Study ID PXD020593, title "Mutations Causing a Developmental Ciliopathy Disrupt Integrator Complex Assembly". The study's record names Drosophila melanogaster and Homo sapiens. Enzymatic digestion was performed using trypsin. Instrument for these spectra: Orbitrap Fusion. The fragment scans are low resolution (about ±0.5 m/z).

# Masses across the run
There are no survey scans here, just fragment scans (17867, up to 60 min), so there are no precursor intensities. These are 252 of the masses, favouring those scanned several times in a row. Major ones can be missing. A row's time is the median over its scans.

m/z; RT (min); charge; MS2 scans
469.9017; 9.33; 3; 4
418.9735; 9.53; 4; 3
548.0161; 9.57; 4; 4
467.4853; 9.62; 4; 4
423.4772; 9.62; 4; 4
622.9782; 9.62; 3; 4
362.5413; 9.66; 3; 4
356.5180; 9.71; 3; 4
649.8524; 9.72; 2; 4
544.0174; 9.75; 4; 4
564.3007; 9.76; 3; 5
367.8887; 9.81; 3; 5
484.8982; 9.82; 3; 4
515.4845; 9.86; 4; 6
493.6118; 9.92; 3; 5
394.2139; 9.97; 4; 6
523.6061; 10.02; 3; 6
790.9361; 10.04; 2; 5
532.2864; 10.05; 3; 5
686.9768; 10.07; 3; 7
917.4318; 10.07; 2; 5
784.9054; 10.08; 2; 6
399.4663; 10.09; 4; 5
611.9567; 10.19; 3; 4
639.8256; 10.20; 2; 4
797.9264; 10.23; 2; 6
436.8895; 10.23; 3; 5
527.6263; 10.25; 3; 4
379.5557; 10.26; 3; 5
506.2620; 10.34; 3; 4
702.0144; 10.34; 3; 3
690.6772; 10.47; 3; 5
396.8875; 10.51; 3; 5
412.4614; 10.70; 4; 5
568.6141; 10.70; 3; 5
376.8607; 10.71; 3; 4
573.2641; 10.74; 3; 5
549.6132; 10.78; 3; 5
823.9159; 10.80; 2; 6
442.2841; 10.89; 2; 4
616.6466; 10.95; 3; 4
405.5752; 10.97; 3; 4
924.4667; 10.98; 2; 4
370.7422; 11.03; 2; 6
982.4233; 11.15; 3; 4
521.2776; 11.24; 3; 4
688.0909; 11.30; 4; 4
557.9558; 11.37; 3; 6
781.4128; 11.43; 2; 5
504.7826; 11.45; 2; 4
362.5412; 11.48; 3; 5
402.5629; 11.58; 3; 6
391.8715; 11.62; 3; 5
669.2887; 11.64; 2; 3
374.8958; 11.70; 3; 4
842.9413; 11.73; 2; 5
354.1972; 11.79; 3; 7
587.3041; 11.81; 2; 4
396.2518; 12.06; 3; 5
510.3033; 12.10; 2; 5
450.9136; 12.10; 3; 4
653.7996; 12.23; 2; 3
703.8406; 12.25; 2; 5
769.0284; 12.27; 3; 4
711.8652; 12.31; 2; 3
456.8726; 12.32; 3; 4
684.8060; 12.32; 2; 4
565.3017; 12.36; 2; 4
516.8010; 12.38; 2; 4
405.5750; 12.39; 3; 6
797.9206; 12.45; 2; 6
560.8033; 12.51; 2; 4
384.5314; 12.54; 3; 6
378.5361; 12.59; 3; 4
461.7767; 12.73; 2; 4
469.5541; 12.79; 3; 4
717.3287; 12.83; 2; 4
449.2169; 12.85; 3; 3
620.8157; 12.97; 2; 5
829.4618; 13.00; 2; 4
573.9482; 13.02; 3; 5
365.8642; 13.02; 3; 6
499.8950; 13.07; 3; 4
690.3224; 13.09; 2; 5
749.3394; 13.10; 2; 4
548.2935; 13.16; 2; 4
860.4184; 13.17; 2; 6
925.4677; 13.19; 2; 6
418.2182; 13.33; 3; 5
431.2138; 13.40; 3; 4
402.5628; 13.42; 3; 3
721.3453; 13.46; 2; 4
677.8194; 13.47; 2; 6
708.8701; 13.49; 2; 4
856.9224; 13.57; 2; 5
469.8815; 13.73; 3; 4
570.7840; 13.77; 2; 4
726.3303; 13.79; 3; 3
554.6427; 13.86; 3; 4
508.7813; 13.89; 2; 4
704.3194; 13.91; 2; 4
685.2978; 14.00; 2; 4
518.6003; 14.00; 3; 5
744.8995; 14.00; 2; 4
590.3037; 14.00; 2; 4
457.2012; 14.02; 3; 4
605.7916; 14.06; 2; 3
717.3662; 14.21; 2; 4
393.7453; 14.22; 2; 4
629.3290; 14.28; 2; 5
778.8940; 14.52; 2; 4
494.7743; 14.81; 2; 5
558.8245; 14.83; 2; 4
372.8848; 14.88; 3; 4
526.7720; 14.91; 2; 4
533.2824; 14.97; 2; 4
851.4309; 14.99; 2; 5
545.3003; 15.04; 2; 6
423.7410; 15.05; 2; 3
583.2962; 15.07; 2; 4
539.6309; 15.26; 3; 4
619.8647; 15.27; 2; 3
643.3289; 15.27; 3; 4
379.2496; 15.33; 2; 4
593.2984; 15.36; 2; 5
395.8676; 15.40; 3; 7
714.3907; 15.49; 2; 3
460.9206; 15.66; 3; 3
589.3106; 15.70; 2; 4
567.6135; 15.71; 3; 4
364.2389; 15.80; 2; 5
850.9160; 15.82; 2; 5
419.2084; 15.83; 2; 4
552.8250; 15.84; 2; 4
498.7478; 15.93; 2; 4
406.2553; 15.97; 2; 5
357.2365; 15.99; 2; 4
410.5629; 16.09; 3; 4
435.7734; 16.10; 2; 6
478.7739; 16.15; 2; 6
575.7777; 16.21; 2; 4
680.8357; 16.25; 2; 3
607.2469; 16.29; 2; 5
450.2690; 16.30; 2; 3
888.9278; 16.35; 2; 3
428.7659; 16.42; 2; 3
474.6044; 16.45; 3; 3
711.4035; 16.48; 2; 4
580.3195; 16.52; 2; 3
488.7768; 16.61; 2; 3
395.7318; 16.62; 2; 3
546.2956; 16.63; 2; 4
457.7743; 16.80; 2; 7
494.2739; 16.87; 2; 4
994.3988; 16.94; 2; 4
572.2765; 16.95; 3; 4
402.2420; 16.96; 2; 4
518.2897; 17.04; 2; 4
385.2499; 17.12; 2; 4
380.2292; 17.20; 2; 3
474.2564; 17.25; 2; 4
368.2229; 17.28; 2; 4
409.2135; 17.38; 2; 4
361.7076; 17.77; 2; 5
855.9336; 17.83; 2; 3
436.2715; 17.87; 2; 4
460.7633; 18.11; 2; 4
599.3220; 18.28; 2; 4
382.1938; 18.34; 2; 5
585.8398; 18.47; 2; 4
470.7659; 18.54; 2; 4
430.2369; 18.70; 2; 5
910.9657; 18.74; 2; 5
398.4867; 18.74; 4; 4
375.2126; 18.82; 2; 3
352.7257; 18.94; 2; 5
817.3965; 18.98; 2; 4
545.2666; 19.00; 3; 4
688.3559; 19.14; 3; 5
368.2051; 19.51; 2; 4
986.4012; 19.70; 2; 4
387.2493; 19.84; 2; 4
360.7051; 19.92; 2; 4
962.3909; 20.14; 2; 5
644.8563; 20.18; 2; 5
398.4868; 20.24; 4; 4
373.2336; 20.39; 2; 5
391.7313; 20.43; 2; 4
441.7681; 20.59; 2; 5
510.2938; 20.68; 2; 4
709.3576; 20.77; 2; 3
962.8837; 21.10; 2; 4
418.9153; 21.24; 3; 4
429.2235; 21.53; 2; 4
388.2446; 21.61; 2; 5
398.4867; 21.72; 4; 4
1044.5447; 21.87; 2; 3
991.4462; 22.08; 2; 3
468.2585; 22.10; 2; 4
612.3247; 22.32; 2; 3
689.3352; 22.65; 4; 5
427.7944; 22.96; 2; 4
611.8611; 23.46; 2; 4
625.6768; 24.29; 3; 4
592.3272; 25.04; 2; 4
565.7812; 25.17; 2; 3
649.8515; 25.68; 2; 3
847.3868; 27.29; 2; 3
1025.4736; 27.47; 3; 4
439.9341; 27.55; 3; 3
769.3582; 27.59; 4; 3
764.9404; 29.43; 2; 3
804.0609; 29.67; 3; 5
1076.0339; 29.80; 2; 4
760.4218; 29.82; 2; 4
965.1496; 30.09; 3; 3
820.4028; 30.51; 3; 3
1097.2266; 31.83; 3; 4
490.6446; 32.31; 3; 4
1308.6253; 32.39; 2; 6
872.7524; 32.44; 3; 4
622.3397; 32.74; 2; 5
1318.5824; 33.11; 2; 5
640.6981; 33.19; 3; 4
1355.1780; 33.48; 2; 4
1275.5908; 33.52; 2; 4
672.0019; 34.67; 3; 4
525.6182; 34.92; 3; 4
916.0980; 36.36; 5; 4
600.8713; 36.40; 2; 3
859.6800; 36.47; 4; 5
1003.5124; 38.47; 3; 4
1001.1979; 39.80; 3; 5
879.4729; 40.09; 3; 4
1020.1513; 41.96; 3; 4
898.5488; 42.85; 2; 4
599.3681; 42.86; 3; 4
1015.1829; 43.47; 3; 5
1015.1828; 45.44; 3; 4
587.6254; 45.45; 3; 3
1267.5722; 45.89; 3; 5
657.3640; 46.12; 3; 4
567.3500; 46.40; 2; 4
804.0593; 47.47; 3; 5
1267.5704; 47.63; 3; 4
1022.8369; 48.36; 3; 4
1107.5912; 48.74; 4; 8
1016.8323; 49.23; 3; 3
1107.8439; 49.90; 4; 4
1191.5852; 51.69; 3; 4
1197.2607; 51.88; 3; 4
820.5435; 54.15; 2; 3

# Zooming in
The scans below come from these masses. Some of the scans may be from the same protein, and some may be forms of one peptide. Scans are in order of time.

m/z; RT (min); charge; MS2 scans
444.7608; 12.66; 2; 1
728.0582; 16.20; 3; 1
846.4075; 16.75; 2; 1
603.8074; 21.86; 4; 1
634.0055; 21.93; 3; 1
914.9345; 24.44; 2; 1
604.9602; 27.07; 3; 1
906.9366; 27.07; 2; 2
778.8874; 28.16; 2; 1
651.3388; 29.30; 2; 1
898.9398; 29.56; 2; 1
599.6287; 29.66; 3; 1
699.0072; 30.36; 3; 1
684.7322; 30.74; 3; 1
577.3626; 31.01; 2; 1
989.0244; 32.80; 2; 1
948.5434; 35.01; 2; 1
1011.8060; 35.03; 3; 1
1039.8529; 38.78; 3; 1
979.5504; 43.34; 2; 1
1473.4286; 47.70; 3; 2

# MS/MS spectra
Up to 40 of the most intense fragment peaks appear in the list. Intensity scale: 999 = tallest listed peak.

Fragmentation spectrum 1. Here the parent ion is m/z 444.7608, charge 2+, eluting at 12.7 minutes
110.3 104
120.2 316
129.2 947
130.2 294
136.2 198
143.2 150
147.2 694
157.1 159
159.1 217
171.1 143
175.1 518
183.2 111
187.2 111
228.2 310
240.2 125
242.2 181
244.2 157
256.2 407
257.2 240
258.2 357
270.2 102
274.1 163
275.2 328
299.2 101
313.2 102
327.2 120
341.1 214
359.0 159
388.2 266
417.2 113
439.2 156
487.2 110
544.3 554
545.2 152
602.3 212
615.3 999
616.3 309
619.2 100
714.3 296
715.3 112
Explained peaks: y1 at 147.2 | y2 at 275.2 | y3 at 388.2 | y4 at 487.2 | y4++ at 244.2 | y5 at 544.3 | y6 at 615.3 | y7 at 714.3 | b2 at 175.1 | b3 at 274.1 | b2-H2O at 157.1 | b3-H2O at 256.2 | b4-H2O at 327.2 | y5 13C at 545.2 | y6 13C at 616.3 | y7 13C at 715.3
Interpretation: SSVAGVIQK (very strong)

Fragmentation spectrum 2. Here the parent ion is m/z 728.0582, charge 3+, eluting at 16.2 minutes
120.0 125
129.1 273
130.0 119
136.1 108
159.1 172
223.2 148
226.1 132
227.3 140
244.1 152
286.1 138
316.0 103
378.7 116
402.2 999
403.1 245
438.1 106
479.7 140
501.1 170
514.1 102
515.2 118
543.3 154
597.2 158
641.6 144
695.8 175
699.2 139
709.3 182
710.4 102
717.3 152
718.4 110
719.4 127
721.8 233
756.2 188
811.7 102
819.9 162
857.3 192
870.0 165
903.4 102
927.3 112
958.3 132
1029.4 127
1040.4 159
Explained peaks: y6 at 699.2 | y7 at 756.2 | y7++ at 378.7 | y8 at 857.3 | y9 at 958.3 | y9++ at 479.7 | y10 at 1029.4 | y10++ at 515.2 | y16++ at 870.0 | b2 at 244.1 | b8 at 927.3 | b9 at 1040.4
Interpretation: ENLSPKEEILATTGPEKPTK (strong)

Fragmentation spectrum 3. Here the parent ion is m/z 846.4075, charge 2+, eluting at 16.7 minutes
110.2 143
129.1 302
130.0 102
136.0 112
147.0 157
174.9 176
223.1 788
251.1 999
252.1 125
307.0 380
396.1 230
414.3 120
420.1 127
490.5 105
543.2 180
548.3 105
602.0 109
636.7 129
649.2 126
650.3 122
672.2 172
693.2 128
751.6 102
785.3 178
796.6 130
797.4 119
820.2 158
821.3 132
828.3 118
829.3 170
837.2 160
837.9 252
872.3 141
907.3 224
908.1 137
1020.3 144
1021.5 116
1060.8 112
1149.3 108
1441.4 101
Explained peaks: y1 at 147.0 | y2 at 307.0 | y3 at 420.1 | y4 at 548.3 | y7 at 820.2 | y8 at 907.3 | y9 at 1020.3 | y10 at 1149.3 | y12 at 1441.4 | b2 at 251.1 | b4 at 543.2 | b5 at 672.2 | b6 at 785.3 | b7 at 872.3 | b11++ at 636.7 | b12++ at 693.2 | y1-H2O at 129.1 | b3-H2O at 396.1 | a2 at 223.1 | parent-H2O++ at 837.2 | imm Y at 136.0 | y8 13C at 908.1 | y9 13C at 1021.5
Interpretation: HLYEELSSGQQLC[+57.0215]K (very strong)

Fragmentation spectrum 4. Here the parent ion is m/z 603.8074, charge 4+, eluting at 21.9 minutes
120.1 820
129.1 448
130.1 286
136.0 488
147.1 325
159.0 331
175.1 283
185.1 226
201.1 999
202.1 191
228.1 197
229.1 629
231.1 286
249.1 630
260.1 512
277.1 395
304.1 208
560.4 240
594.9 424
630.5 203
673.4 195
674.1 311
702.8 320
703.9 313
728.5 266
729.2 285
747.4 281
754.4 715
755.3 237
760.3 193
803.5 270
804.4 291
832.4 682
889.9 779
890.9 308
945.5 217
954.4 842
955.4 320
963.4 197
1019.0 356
Explained peaks: y1 at 147.1 | y2 at 260.1 | y7 at 832.4 | y13++ at 754.4 | y14++ at 804.4 | y16++ at 889.9 | y17++ at 954.4 | y18++ at 1019.0 | b2 at 229.1 | y1-H2O at 129.1 | y17-H2O++ at 945.5 | a2 at 201.1 | b10++ or y10-H2O++ at 560.4 | imm F at 120.1
Interpretation: VEFEEDGVTLRPHAESLQDLK (very strong)

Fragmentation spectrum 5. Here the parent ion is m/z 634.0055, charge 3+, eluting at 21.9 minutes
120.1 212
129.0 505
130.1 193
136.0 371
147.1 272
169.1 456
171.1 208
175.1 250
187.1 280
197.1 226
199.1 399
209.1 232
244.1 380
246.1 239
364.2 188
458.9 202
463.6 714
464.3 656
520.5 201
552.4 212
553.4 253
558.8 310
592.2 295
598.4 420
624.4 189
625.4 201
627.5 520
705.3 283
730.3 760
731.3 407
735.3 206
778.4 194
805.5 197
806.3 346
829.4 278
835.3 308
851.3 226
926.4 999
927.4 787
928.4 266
Explained peaks: y1 at 147.1 | y5 at 592.2 | y6 at 705.3 | y7 at 806.3 | y15+++ at 558.8 | b3 at 364.2 | b7 at 778.4 | b8 at 835.3 | b11++ at 598.4 | y1-H2O at 129.0 | b2-H2O at 209.1 | a2 at 199.1
Interpretation: LLHVMIAGMQTLSDKDK (very strong)

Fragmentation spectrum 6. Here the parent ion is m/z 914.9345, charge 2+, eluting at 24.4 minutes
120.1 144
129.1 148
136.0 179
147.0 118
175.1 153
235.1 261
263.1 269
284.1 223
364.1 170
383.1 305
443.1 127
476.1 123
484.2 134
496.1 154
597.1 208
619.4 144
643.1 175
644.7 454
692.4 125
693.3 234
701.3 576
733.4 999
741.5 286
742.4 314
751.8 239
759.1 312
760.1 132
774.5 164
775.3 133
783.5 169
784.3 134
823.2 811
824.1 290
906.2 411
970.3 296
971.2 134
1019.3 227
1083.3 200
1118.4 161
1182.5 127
Explained peaks: y1 at 175.1 | y5 at 597.1 | y7 at 823.2 | y8 at 970.3 | y9 at 1083.3 | y10 at 1182.5 | y13++ at 733.4 | y14++ at 784.3 | b2 at 263.1 | b3 at 364.1 | b4-H2O at 443.1 | a2 at 235.1 | parent-H2O++ at 906.2 | imm F at 120.1 | imm Y at 136.0 | y7 13C at 824.1 | y8 13C at 971.2
Interpretation: VYTPGEVLM[+15.9949]PEAGFM[+15.9949]R (very strong)

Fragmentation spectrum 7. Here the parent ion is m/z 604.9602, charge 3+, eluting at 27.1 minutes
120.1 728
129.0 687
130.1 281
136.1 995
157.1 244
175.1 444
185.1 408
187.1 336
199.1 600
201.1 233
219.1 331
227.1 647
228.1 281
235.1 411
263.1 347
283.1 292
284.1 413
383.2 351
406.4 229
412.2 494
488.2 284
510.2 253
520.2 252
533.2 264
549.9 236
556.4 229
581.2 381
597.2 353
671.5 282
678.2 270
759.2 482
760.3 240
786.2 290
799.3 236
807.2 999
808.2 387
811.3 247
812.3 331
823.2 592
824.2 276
Relative to scan 6, the neutral mass is about 16.00 Da lighter. Recurring here: scan 6's b2 and y1. Moved by the same mass: scan 6's y5 to 581.2, y7 to 807.2.
Explained peaks: y1 at 175.1 | y3++ at 227.1 | y4 at 510.2 | y5 at 581.2 | y7 at 807.2 | b2 at 263.1 | y1-H2O at 157.1 | a2 at 235.1 | imm F at 120.1 | imm Y at 136.1 | y7 13C at 808.2
Interpretation: VYTPGEVLM[+15.9949]PEAGFMR (weak); VYTPGEVLMPEAGFM[+15.9949]R (very weak)
The doubt is over which residue is modified.

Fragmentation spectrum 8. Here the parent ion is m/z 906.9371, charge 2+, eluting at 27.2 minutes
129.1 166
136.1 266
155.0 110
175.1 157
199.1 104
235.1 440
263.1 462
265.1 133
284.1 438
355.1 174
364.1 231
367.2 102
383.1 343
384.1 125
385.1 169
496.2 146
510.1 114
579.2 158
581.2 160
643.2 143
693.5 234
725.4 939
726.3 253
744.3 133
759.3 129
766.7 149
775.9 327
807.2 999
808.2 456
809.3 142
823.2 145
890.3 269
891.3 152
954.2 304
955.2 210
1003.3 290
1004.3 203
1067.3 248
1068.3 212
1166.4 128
Relative to scan 6, the neutral mass is about 15.99 Da lighter. The peaks in common include that scan's b2, b3 and y1. Shifted by that mass: scan 6's y5 to 581.2, y7 to 807.2, y8 to 954.2, y9 to 1067.3, y10 to 1166.4.
Explained peaks: y1 at 175.1 | y4 at 510.1 | y5 at 581.2 | y7 at 807.2 | y8 at 954.2 | y9 at 1067.3 | y10 at 1166.4 | y13++ at 725.4 | y14++ at 775.9 | b2 at 263.1 | b3 at 364.1 | a2 at 235.1 | imm Y at 136.1 | y7 13C at 808.2 | y8 13C at 955.2 | y9 13C at 1068.3
Interpretation: VYTPGEVLM[+15.9949]PEAGFMR (very strong)

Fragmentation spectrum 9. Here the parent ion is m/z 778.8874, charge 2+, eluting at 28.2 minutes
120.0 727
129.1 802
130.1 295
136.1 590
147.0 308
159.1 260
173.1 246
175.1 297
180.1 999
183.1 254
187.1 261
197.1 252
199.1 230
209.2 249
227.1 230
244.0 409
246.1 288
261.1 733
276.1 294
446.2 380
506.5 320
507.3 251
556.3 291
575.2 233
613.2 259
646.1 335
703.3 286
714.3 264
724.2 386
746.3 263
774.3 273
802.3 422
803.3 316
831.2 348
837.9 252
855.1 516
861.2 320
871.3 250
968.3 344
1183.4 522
Explained peaks: y1 at 147.0 | y2 at 276.1 | y4 at 446.2 | y6 at 724.2 | y7 at 855.1 | y8 at 968.3 | y10 at 1183.4 | b2 at 261.1 | y1-H2O at 129.1 | imm Y at 136.1
Interpretation: LM[+15.9949]ISQLMYDGLEK (very strong)

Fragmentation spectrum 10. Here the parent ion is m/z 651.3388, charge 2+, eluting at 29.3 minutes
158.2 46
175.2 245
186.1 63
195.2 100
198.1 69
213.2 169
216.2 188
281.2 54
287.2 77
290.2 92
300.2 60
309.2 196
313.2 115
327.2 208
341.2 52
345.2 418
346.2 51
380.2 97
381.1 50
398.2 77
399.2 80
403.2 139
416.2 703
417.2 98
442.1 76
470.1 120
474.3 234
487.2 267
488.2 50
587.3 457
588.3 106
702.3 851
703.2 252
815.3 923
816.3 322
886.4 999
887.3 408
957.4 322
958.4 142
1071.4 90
Explained peaks: y1 at 175.2 | y2 at 290.2 | y3 at 403.2 | y4 at 474.3 | y5 at 587.3 | y6 at 702.3 | y7 at 815.3 | y8 at 886.4 | y9 at 957.4 | y10 at 1071.4 | b3 at 345.2 | b4 at 416.2 | b5 at 487.2 | y1-NH3 at 158.2 | b2-H2O at 213.2 | b3-H2O at 327.2 | b4-H2O at 398.2 | b4-NH3 at 399.2 | b5-NH3 at 470.1 | b4 13C at 417.2 | b5 13C at 488.2 | y5 13C at 588.3 | y6 13C at 703.2 | y7 13C at 816.3 | y8 13C at 887.3 | y9 13C at 958.4
Interpretation: [+42.0106]-STNAAIDLALDR (very strong)

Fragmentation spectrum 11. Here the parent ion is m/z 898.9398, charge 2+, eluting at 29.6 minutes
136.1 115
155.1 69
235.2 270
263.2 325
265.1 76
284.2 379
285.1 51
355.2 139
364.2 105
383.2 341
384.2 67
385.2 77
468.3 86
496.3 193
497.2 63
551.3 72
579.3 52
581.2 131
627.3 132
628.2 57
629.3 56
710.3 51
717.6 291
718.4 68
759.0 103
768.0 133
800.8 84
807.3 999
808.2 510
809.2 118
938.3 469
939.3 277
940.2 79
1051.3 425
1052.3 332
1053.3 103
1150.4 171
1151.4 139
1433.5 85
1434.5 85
Against scan 8, the neutral mass is about 15.99 Da lighter. Recurring here: that scan's b2, b3, y5 and y7. Shifted by that mass, divided by the ion's charge: that scan's y8 to 938.3, y9 to 1051.3, y10 to 1150.4, y13++ to 717.6, y14++ to 768.0.
Explained peaks: y5 at 581.2 | y6 at 710.3 | y7 at 807.3 | y8 at 938.3 | y9 at 1051.3 | y10 at 1150.4 | y13 at 1433.5 | y13++ at 717.6 | y14++ at 768.0 | b2 at 263.2 | b3 at 364.2 | y14-H2O++ at 759.0 | a2 at 235.2 | imm Y at 136.1 | y7 13C at 808.2 | y8 13C at 939.3 | y9 13C at 1052.3 | y10 13C at 1151.4 | y13 13C at 1434.5
Interpretation: VYTPGEVLMPEAGFMR (very strong)

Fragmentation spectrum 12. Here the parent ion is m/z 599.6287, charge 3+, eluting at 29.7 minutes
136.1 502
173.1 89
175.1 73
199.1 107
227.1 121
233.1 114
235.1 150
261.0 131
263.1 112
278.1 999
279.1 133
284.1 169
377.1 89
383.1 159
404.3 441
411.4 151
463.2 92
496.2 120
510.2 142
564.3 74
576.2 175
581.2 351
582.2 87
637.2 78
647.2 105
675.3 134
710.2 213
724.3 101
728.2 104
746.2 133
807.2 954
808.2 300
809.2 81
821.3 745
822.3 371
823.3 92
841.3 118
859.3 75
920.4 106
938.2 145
Same neutral mass as scan 11, at another charge and at about the same time. The peaks in common include that scan's b2, y5, y6, y7 and y8.
Explained peaks: y1 at 175.1 | y3++ at 227.1 | y4 at 510.2 | y5 at 581.2 | y6 at 710.2 | y7 at 807.2 | y7++ at 404.3 | y8 at 938.2 | y10++ at 576.2 | b2 at 263.1 | b6 at 647.2 | b7 at 746.2 | b8 at 859.3 | b9++ at 496.2 | y5-NH3 at 564.3 | b7-H2O at 728.2 | b8-H2O at 841.3 | imm Y at 136.1 | y5 13C at 582.2 | y7 13C at 808.2
Interpretation: VYTPGEVLMPEAGFMR (very strong)

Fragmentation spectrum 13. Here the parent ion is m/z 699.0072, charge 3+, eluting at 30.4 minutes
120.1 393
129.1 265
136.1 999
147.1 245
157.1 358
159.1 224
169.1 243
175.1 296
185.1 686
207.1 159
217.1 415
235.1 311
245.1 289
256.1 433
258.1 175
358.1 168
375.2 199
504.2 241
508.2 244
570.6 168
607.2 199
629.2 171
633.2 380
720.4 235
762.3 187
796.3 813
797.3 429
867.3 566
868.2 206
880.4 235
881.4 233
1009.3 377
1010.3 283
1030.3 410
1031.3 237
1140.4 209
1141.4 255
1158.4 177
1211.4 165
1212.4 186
Explained peaks: y1 at 175.1 | y3 at 375.2 | y4 at 504.2 | y5 at 633.2 | y6 at 796.3 | y7 at 867.3 | y8 at 1030.3 | y9 at 1158.4 | b2 at 245.1 | b3 at 358.1 | y1-H2O at 157.1 | y9-H2O at 1140.4 | y9-NH3 at 1141.4 | a2 at 217.1 | imm Y at 136.1 | y6 13C at 797.3 | y7 13C at 868.2 | y8 13C at 1031.3
Interpretation: LMIYDTSIQYAYEESLR (very strong)

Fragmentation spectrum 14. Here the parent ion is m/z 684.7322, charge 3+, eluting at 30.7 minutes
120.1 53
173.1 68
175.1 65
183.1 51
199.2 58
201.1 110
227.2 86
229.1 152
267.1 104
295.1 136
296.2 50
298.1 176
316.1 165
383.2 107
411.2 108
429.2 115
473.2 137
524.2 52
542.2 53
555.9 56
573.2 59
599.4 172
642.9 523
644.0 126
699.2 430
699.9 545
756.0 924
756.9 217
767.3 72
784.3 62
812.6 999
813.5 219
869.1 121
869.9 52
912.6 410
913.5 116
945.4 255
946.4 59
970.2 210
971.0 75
Explained peaks: y1 at 175.1 | y4 at 573.2 | y7 at 784.3 | y10++ at 555.9 | y11++ at 599.4 | y12++ at 642.9 | y13++ at 699.9 | y14++ at 756.0 | y15++ at 812.6 | y16++ at 869.1 | y17++ at 912.6 | y18++ at 970.2 | b2 at 229.1 | b3 at 316.1 | b4 at 429.2 | b5 at 542.2 | y7-NH3 at 767.3 | b3-H2O at 298.1 | b4-H2O at 411.2 | b5-H2O at 524.2 | a2 at 201.1
Interpretation: LDSILLLSSVNLPGGELRR (very strong)

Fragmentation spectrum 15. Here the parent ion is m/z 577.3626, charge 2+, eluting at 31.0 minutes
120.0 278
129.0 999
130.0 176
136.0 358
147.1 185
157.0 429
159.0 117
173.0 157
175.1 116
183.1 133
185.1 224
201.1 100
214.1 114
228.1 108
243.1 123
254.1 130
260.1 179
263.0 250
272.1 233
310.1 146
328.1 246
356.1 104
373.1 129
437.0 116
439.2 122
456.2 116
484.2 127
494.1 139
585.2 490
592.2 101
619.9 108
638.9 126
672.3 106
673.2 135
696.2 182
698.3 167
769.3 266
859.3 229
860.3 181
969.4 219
Explained peaks: y1 at 147.1 | y2 at 260.1 | y5 at 585.2 | y6 at 698.3 | y7 at 769.3 | y9 at 969.4 | b2 at 185.1 | b3 at 272.1 | b5 at 456.2 | y1-H2O at 129.0 | y2-NH3 at 243.1 | b3-H2O at 254.1 | a2 at 157.0
Interpretation: ALSLALPLDLK (very strong)

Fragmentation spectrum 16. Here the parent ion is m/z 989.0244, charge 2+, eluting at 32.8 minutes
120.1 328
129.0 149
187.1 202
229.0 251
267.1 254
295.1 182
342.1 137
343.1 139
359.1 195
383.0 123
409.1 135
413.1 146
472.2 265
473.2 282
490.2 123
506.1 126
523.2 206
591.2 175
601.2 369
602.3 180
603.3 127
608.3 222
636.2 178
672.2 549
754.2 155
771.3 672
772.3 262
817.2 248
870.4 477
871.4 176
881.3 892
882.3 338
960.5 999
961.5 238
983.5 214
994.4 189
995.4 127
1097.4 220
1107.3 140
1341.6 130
Explained peaks: y3 at 359.1 | y4 at 473.2 | y6 at 601.2 | y7 at 672.2 | y8 at 771.3 | y9 at 870.4 | y10 at 983.5 | y11 at 1097.4 | y13 at 1341.6 | b2 at 295.1 | b3 at 409.1 | b4 at 523.2 | b5 at 636.2 | b8 at 994.4 | b9 at 1107.3 | y1-H2O at 129.0 | y3-NH3 at 342.1 | y8-NH3 at 754.2 | b4-NH3 at 506.1 | a2 at 267.1 | a5 at 608.3 | y6 13C at 602.3 | y8 13C at 772.3 | y9 13C at 871.4 | b8 13C at 995.4
Interpretation: FFNNLDENLVVAGANVLK (very strong)

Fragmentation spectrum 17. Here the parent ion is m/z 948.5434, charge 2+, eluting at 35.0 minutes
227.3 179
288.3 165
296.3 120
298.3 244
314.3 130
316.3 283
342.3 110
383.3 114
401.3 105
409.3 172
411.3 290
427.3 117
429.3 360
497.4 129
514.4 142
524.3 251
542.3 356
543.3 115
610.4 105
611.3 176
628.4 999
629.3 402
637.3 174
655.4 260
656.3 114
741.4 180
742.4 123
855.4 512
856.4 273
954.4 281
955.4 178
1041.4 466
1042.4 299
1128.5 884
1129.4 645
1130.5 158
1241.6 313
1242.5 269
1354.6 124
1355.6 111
Relative to scan 14, this peptide measures about 156.10 Da lighter. The peaks in common include that scan's b3, b4 and b5. Moved by the same mass: scan 14's y7 to 628.4 (y6 here).
Explained peaks: y2 at 288.3 | y6 at 628.4 | y7 at 741.4 | y9 at 954.4 | y10 at 1041.4 | y11 at 1128.5 | y12 at 1241.6 | y13 at 1354.6 | b3 at 316.3 | b4 at 429.3 | b5 at 542.3 | b6 at 655.4 | y6-H2O at 610.4 | y6-NH3 at 611.3 | b3-H2O at 298.3 | b4-H2O at 411.3 | b5-H2O at 524.3 | b6-H2O at 637.3 | a4 at 401.3 | a5 or y5-NH3 at 514.4 | y8 or b8 at 855.4 | b5 13C at 543.3 | y6 13C at 629.3 | b6 13C at 656.3 | y9 13C at 955.4 | y10 13C at 1042.4 | y11 13C at 1129.4 | y12 13C at 1242.5 | y13 13C at 1355.6
Interpretation: LDSILLLSSVNLPGGELR (very strong)

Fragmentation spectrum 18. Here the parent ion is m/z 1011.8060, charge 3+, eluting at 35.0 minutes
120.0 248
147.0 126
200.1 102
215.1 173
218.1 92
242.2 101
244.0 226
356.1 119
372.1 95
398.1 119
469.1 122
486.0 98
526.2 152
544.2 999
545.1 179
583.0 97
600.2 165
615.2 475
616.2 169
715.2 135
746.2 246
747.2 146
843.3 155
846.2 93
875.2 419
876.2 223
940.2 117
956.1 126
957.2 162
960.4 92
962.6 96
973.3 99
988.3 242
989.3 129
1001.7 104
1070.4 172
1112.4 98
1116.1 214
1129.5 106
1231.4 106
Explained peaks: y1 at 147.0 | y2 at 218.1 | y5 at 544.2 | y6 at 615.2 | y7 at 746.2 | y8 at 875.2 | y9 at 988.3 | y11 at 1231.4 | b3 at 356.1 | b5 at 600.2 | b6 at 715.2 | b7 at 843.3 | b8 at 957.2 | b9 at 1070.4 | y5-H2O at 526.2 | y17-H2O++ at 973.3 | b5-NH3 at 583.0 | b8-NH3 at 940.2 | a2 or y2-H2O at 200.1 | imm F at 120.0 | y5 13C at 545.1 | y6 13C at 616.2 | y7 13C at 747.2 | y8 13C at 876.2 | y9 13C at 989.3
Interpretation: NLQDEDQNLEEIFDVDQLEMAPTQAK (very strong)

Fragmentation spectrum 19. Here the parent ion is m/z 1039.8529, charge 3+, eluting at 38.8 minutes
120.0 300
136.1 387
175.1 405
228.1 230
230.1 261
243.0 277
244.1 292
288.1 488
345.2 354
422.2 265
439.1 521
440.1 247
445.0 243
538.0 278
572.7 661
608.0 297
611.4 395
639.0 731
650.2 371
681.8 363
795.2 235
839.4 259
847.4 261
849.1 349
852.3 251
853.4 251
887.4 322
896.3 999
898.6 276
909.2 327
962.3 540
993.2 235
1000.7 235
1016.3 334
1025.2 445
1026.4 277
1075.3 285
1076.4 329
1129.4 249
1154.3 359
Explained peaks: y1 at 175.1 | y3 at 439.1 | y5 at 639.0 | y7 at 839.4 | y8 at 896.3 | y9 at 1025.2 | y10 at 1154.3 | b7 at 849.1 | b8 at 962.3 | b9 at 1075.3 | b9++ at 538.0 | b12++ at 681.8 | b14++ at 795.2 | b15++ at 852.3 | b16++ at 909.2 | imm F at 120.0 | imm Y at 136.1
Interpretation: RYLDEGDLISAEVQNIFEEGSLSLYTR (very strong)

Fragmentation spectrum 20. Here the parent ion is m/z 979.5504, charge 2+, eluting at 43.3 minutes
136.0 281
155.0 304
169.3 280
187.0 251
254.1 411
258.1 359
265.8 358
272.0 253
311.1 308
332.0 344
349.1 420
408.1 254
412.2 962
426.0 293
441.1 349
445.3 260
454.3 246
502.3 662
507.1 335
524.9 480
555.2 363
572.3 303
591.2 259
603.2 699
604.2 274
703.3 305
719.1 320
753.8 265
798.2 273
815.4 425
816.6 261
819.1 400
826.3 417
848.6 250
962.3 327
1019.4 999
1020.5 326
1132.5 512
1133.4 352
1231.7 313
Explained peaks: y3 at 332.0 | y4 at 445.3 | y5 at 502.3 | y6 at 603.2 | y8 at 815.4 | y9 at 962.3 | y10 at 1019.4 | y11 at 1132.5 | y12 at 1231.7 | b2 at 155.0 | b3 at 254.1 | b5 at 412.2 | b9 at 826.3 | b6-H2O at 507.1 | a9 or y8-NH3 at 798.2 | y6 13C at 604.2 | y8 13C at 816.6 | y10 13C at 1020.5 | y11 13C at 1133.4
Interpretation: GPVSAISDVLGFLVTGLGQK (very strong)

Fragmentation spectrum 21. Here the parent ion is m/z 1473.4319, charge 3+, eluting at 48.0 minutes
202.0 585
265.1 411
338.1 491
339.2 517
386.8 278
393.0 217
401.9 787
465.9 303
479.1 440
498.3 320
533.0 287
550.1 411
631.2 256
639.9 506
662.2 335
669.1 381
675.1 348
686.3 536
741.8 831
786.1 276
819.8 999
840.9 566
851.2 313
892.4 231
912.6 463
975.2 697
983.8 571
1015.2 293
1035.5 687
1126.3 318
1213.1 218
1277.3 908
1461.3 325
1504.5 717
Explained peaks: none
Interpretation: unassigned

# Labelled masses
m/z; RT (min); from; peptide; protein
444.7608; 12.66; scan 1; SSVAGVIQK; Rrp4-RA
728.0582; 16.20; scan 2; ENLSPKEEILATTGPEKPTK; LD21662p (Q9VSW7)
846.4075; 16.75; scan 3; HLYEELSSGQQLC[+57.0215]K; LD21662p (Q9VSW7)
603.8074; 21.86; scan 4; VEFEEDGVTLRPHAESLQDLK; Cpsf160
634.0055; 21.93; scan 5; LLHVMIAGMQTLSDKDK; CstF50
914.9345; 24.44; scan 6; VYTPGEVLM[+15.9949]PEAGFM[+15.9949]R; Rrp4-RA
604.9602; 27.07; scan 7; VYTPGEVLM[+15.9949]PEAGFMR (site uncertain); Rrp4-RA
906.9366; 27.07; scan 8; VYTPGEVLM[+15.9949]PEAGFMR; Rrp4-RA
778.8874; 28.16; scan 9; LM[+15.9949]ISQLMYDGLEK; CstF50
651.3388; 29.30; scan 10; [+42.0106]-STNAAIDLALDR; Rrp4-RA
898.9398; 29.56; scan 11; VYTPGEVLMPEAGFMR; Rrp4-RA
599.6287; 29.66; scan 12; VYTPGEVLMPEAGFMR; Rrp4-RA
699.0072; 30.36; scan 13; LMIYDTSIQYAYEESLR; Rrp4-RA
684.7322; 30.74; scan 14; LDSILLLSSVNLPGGELRR; Rrp4-RA
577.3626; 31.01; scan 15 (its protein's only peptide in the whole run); ALSLALPLDLK; Uncharacterized protein (E1JIZ7) (rests on one peptide)
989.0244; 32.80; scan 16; FFNNLDENLVVAGANVLK; Cpsf160
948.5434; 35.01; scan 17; LDSILLLSSVNLPGGELR; Rrp4-RA
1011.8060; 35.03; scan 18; NLQDEDQNLEEIFDVDQLEMAPTQAK; Cpsf160
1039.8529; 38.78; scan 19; RYLDEGDLISAEVQNIFEEGSLSLYTR; Rrp4-RA
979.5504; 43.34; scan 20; GPVSAISDVLGFLVTGLGQK; Cpsf160
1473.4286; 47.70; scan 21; no label; -

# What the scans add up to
- Scans 1, 6, 7, 8, 10, 11, 12, 13, 14, 17 and 19: 7 peptides of Exosome complex component RRP4 (Rrp4-RA, M9THE4). These scans cover residues 23-34, 50-65, 78-86, 128-146, 157-183 and 275-291 of its 319 residues.
- Scans 2 and 3: 2 peptides of LD21662p (anon-WO0172774.118, Q9VSW7). These scans cover residues 16-29 and 327-346 of its 390 residues.
- Scans 4, 16, 18 and 20: 4 peptides of Cleavage and polyadenylation specificity factor subunit 1 (Cpsf160, Q9V726). These scans cover residues 22-39, 431-456, 505-525 and 1183-1202 of its 1455 residues.
- Scans 5 and 9: 2 peptides of Cleavage stimulation factor subunit 1 (CstF50, Q9V9V0). These scans cover residues 21-33 and 53-69 of its 424 residues.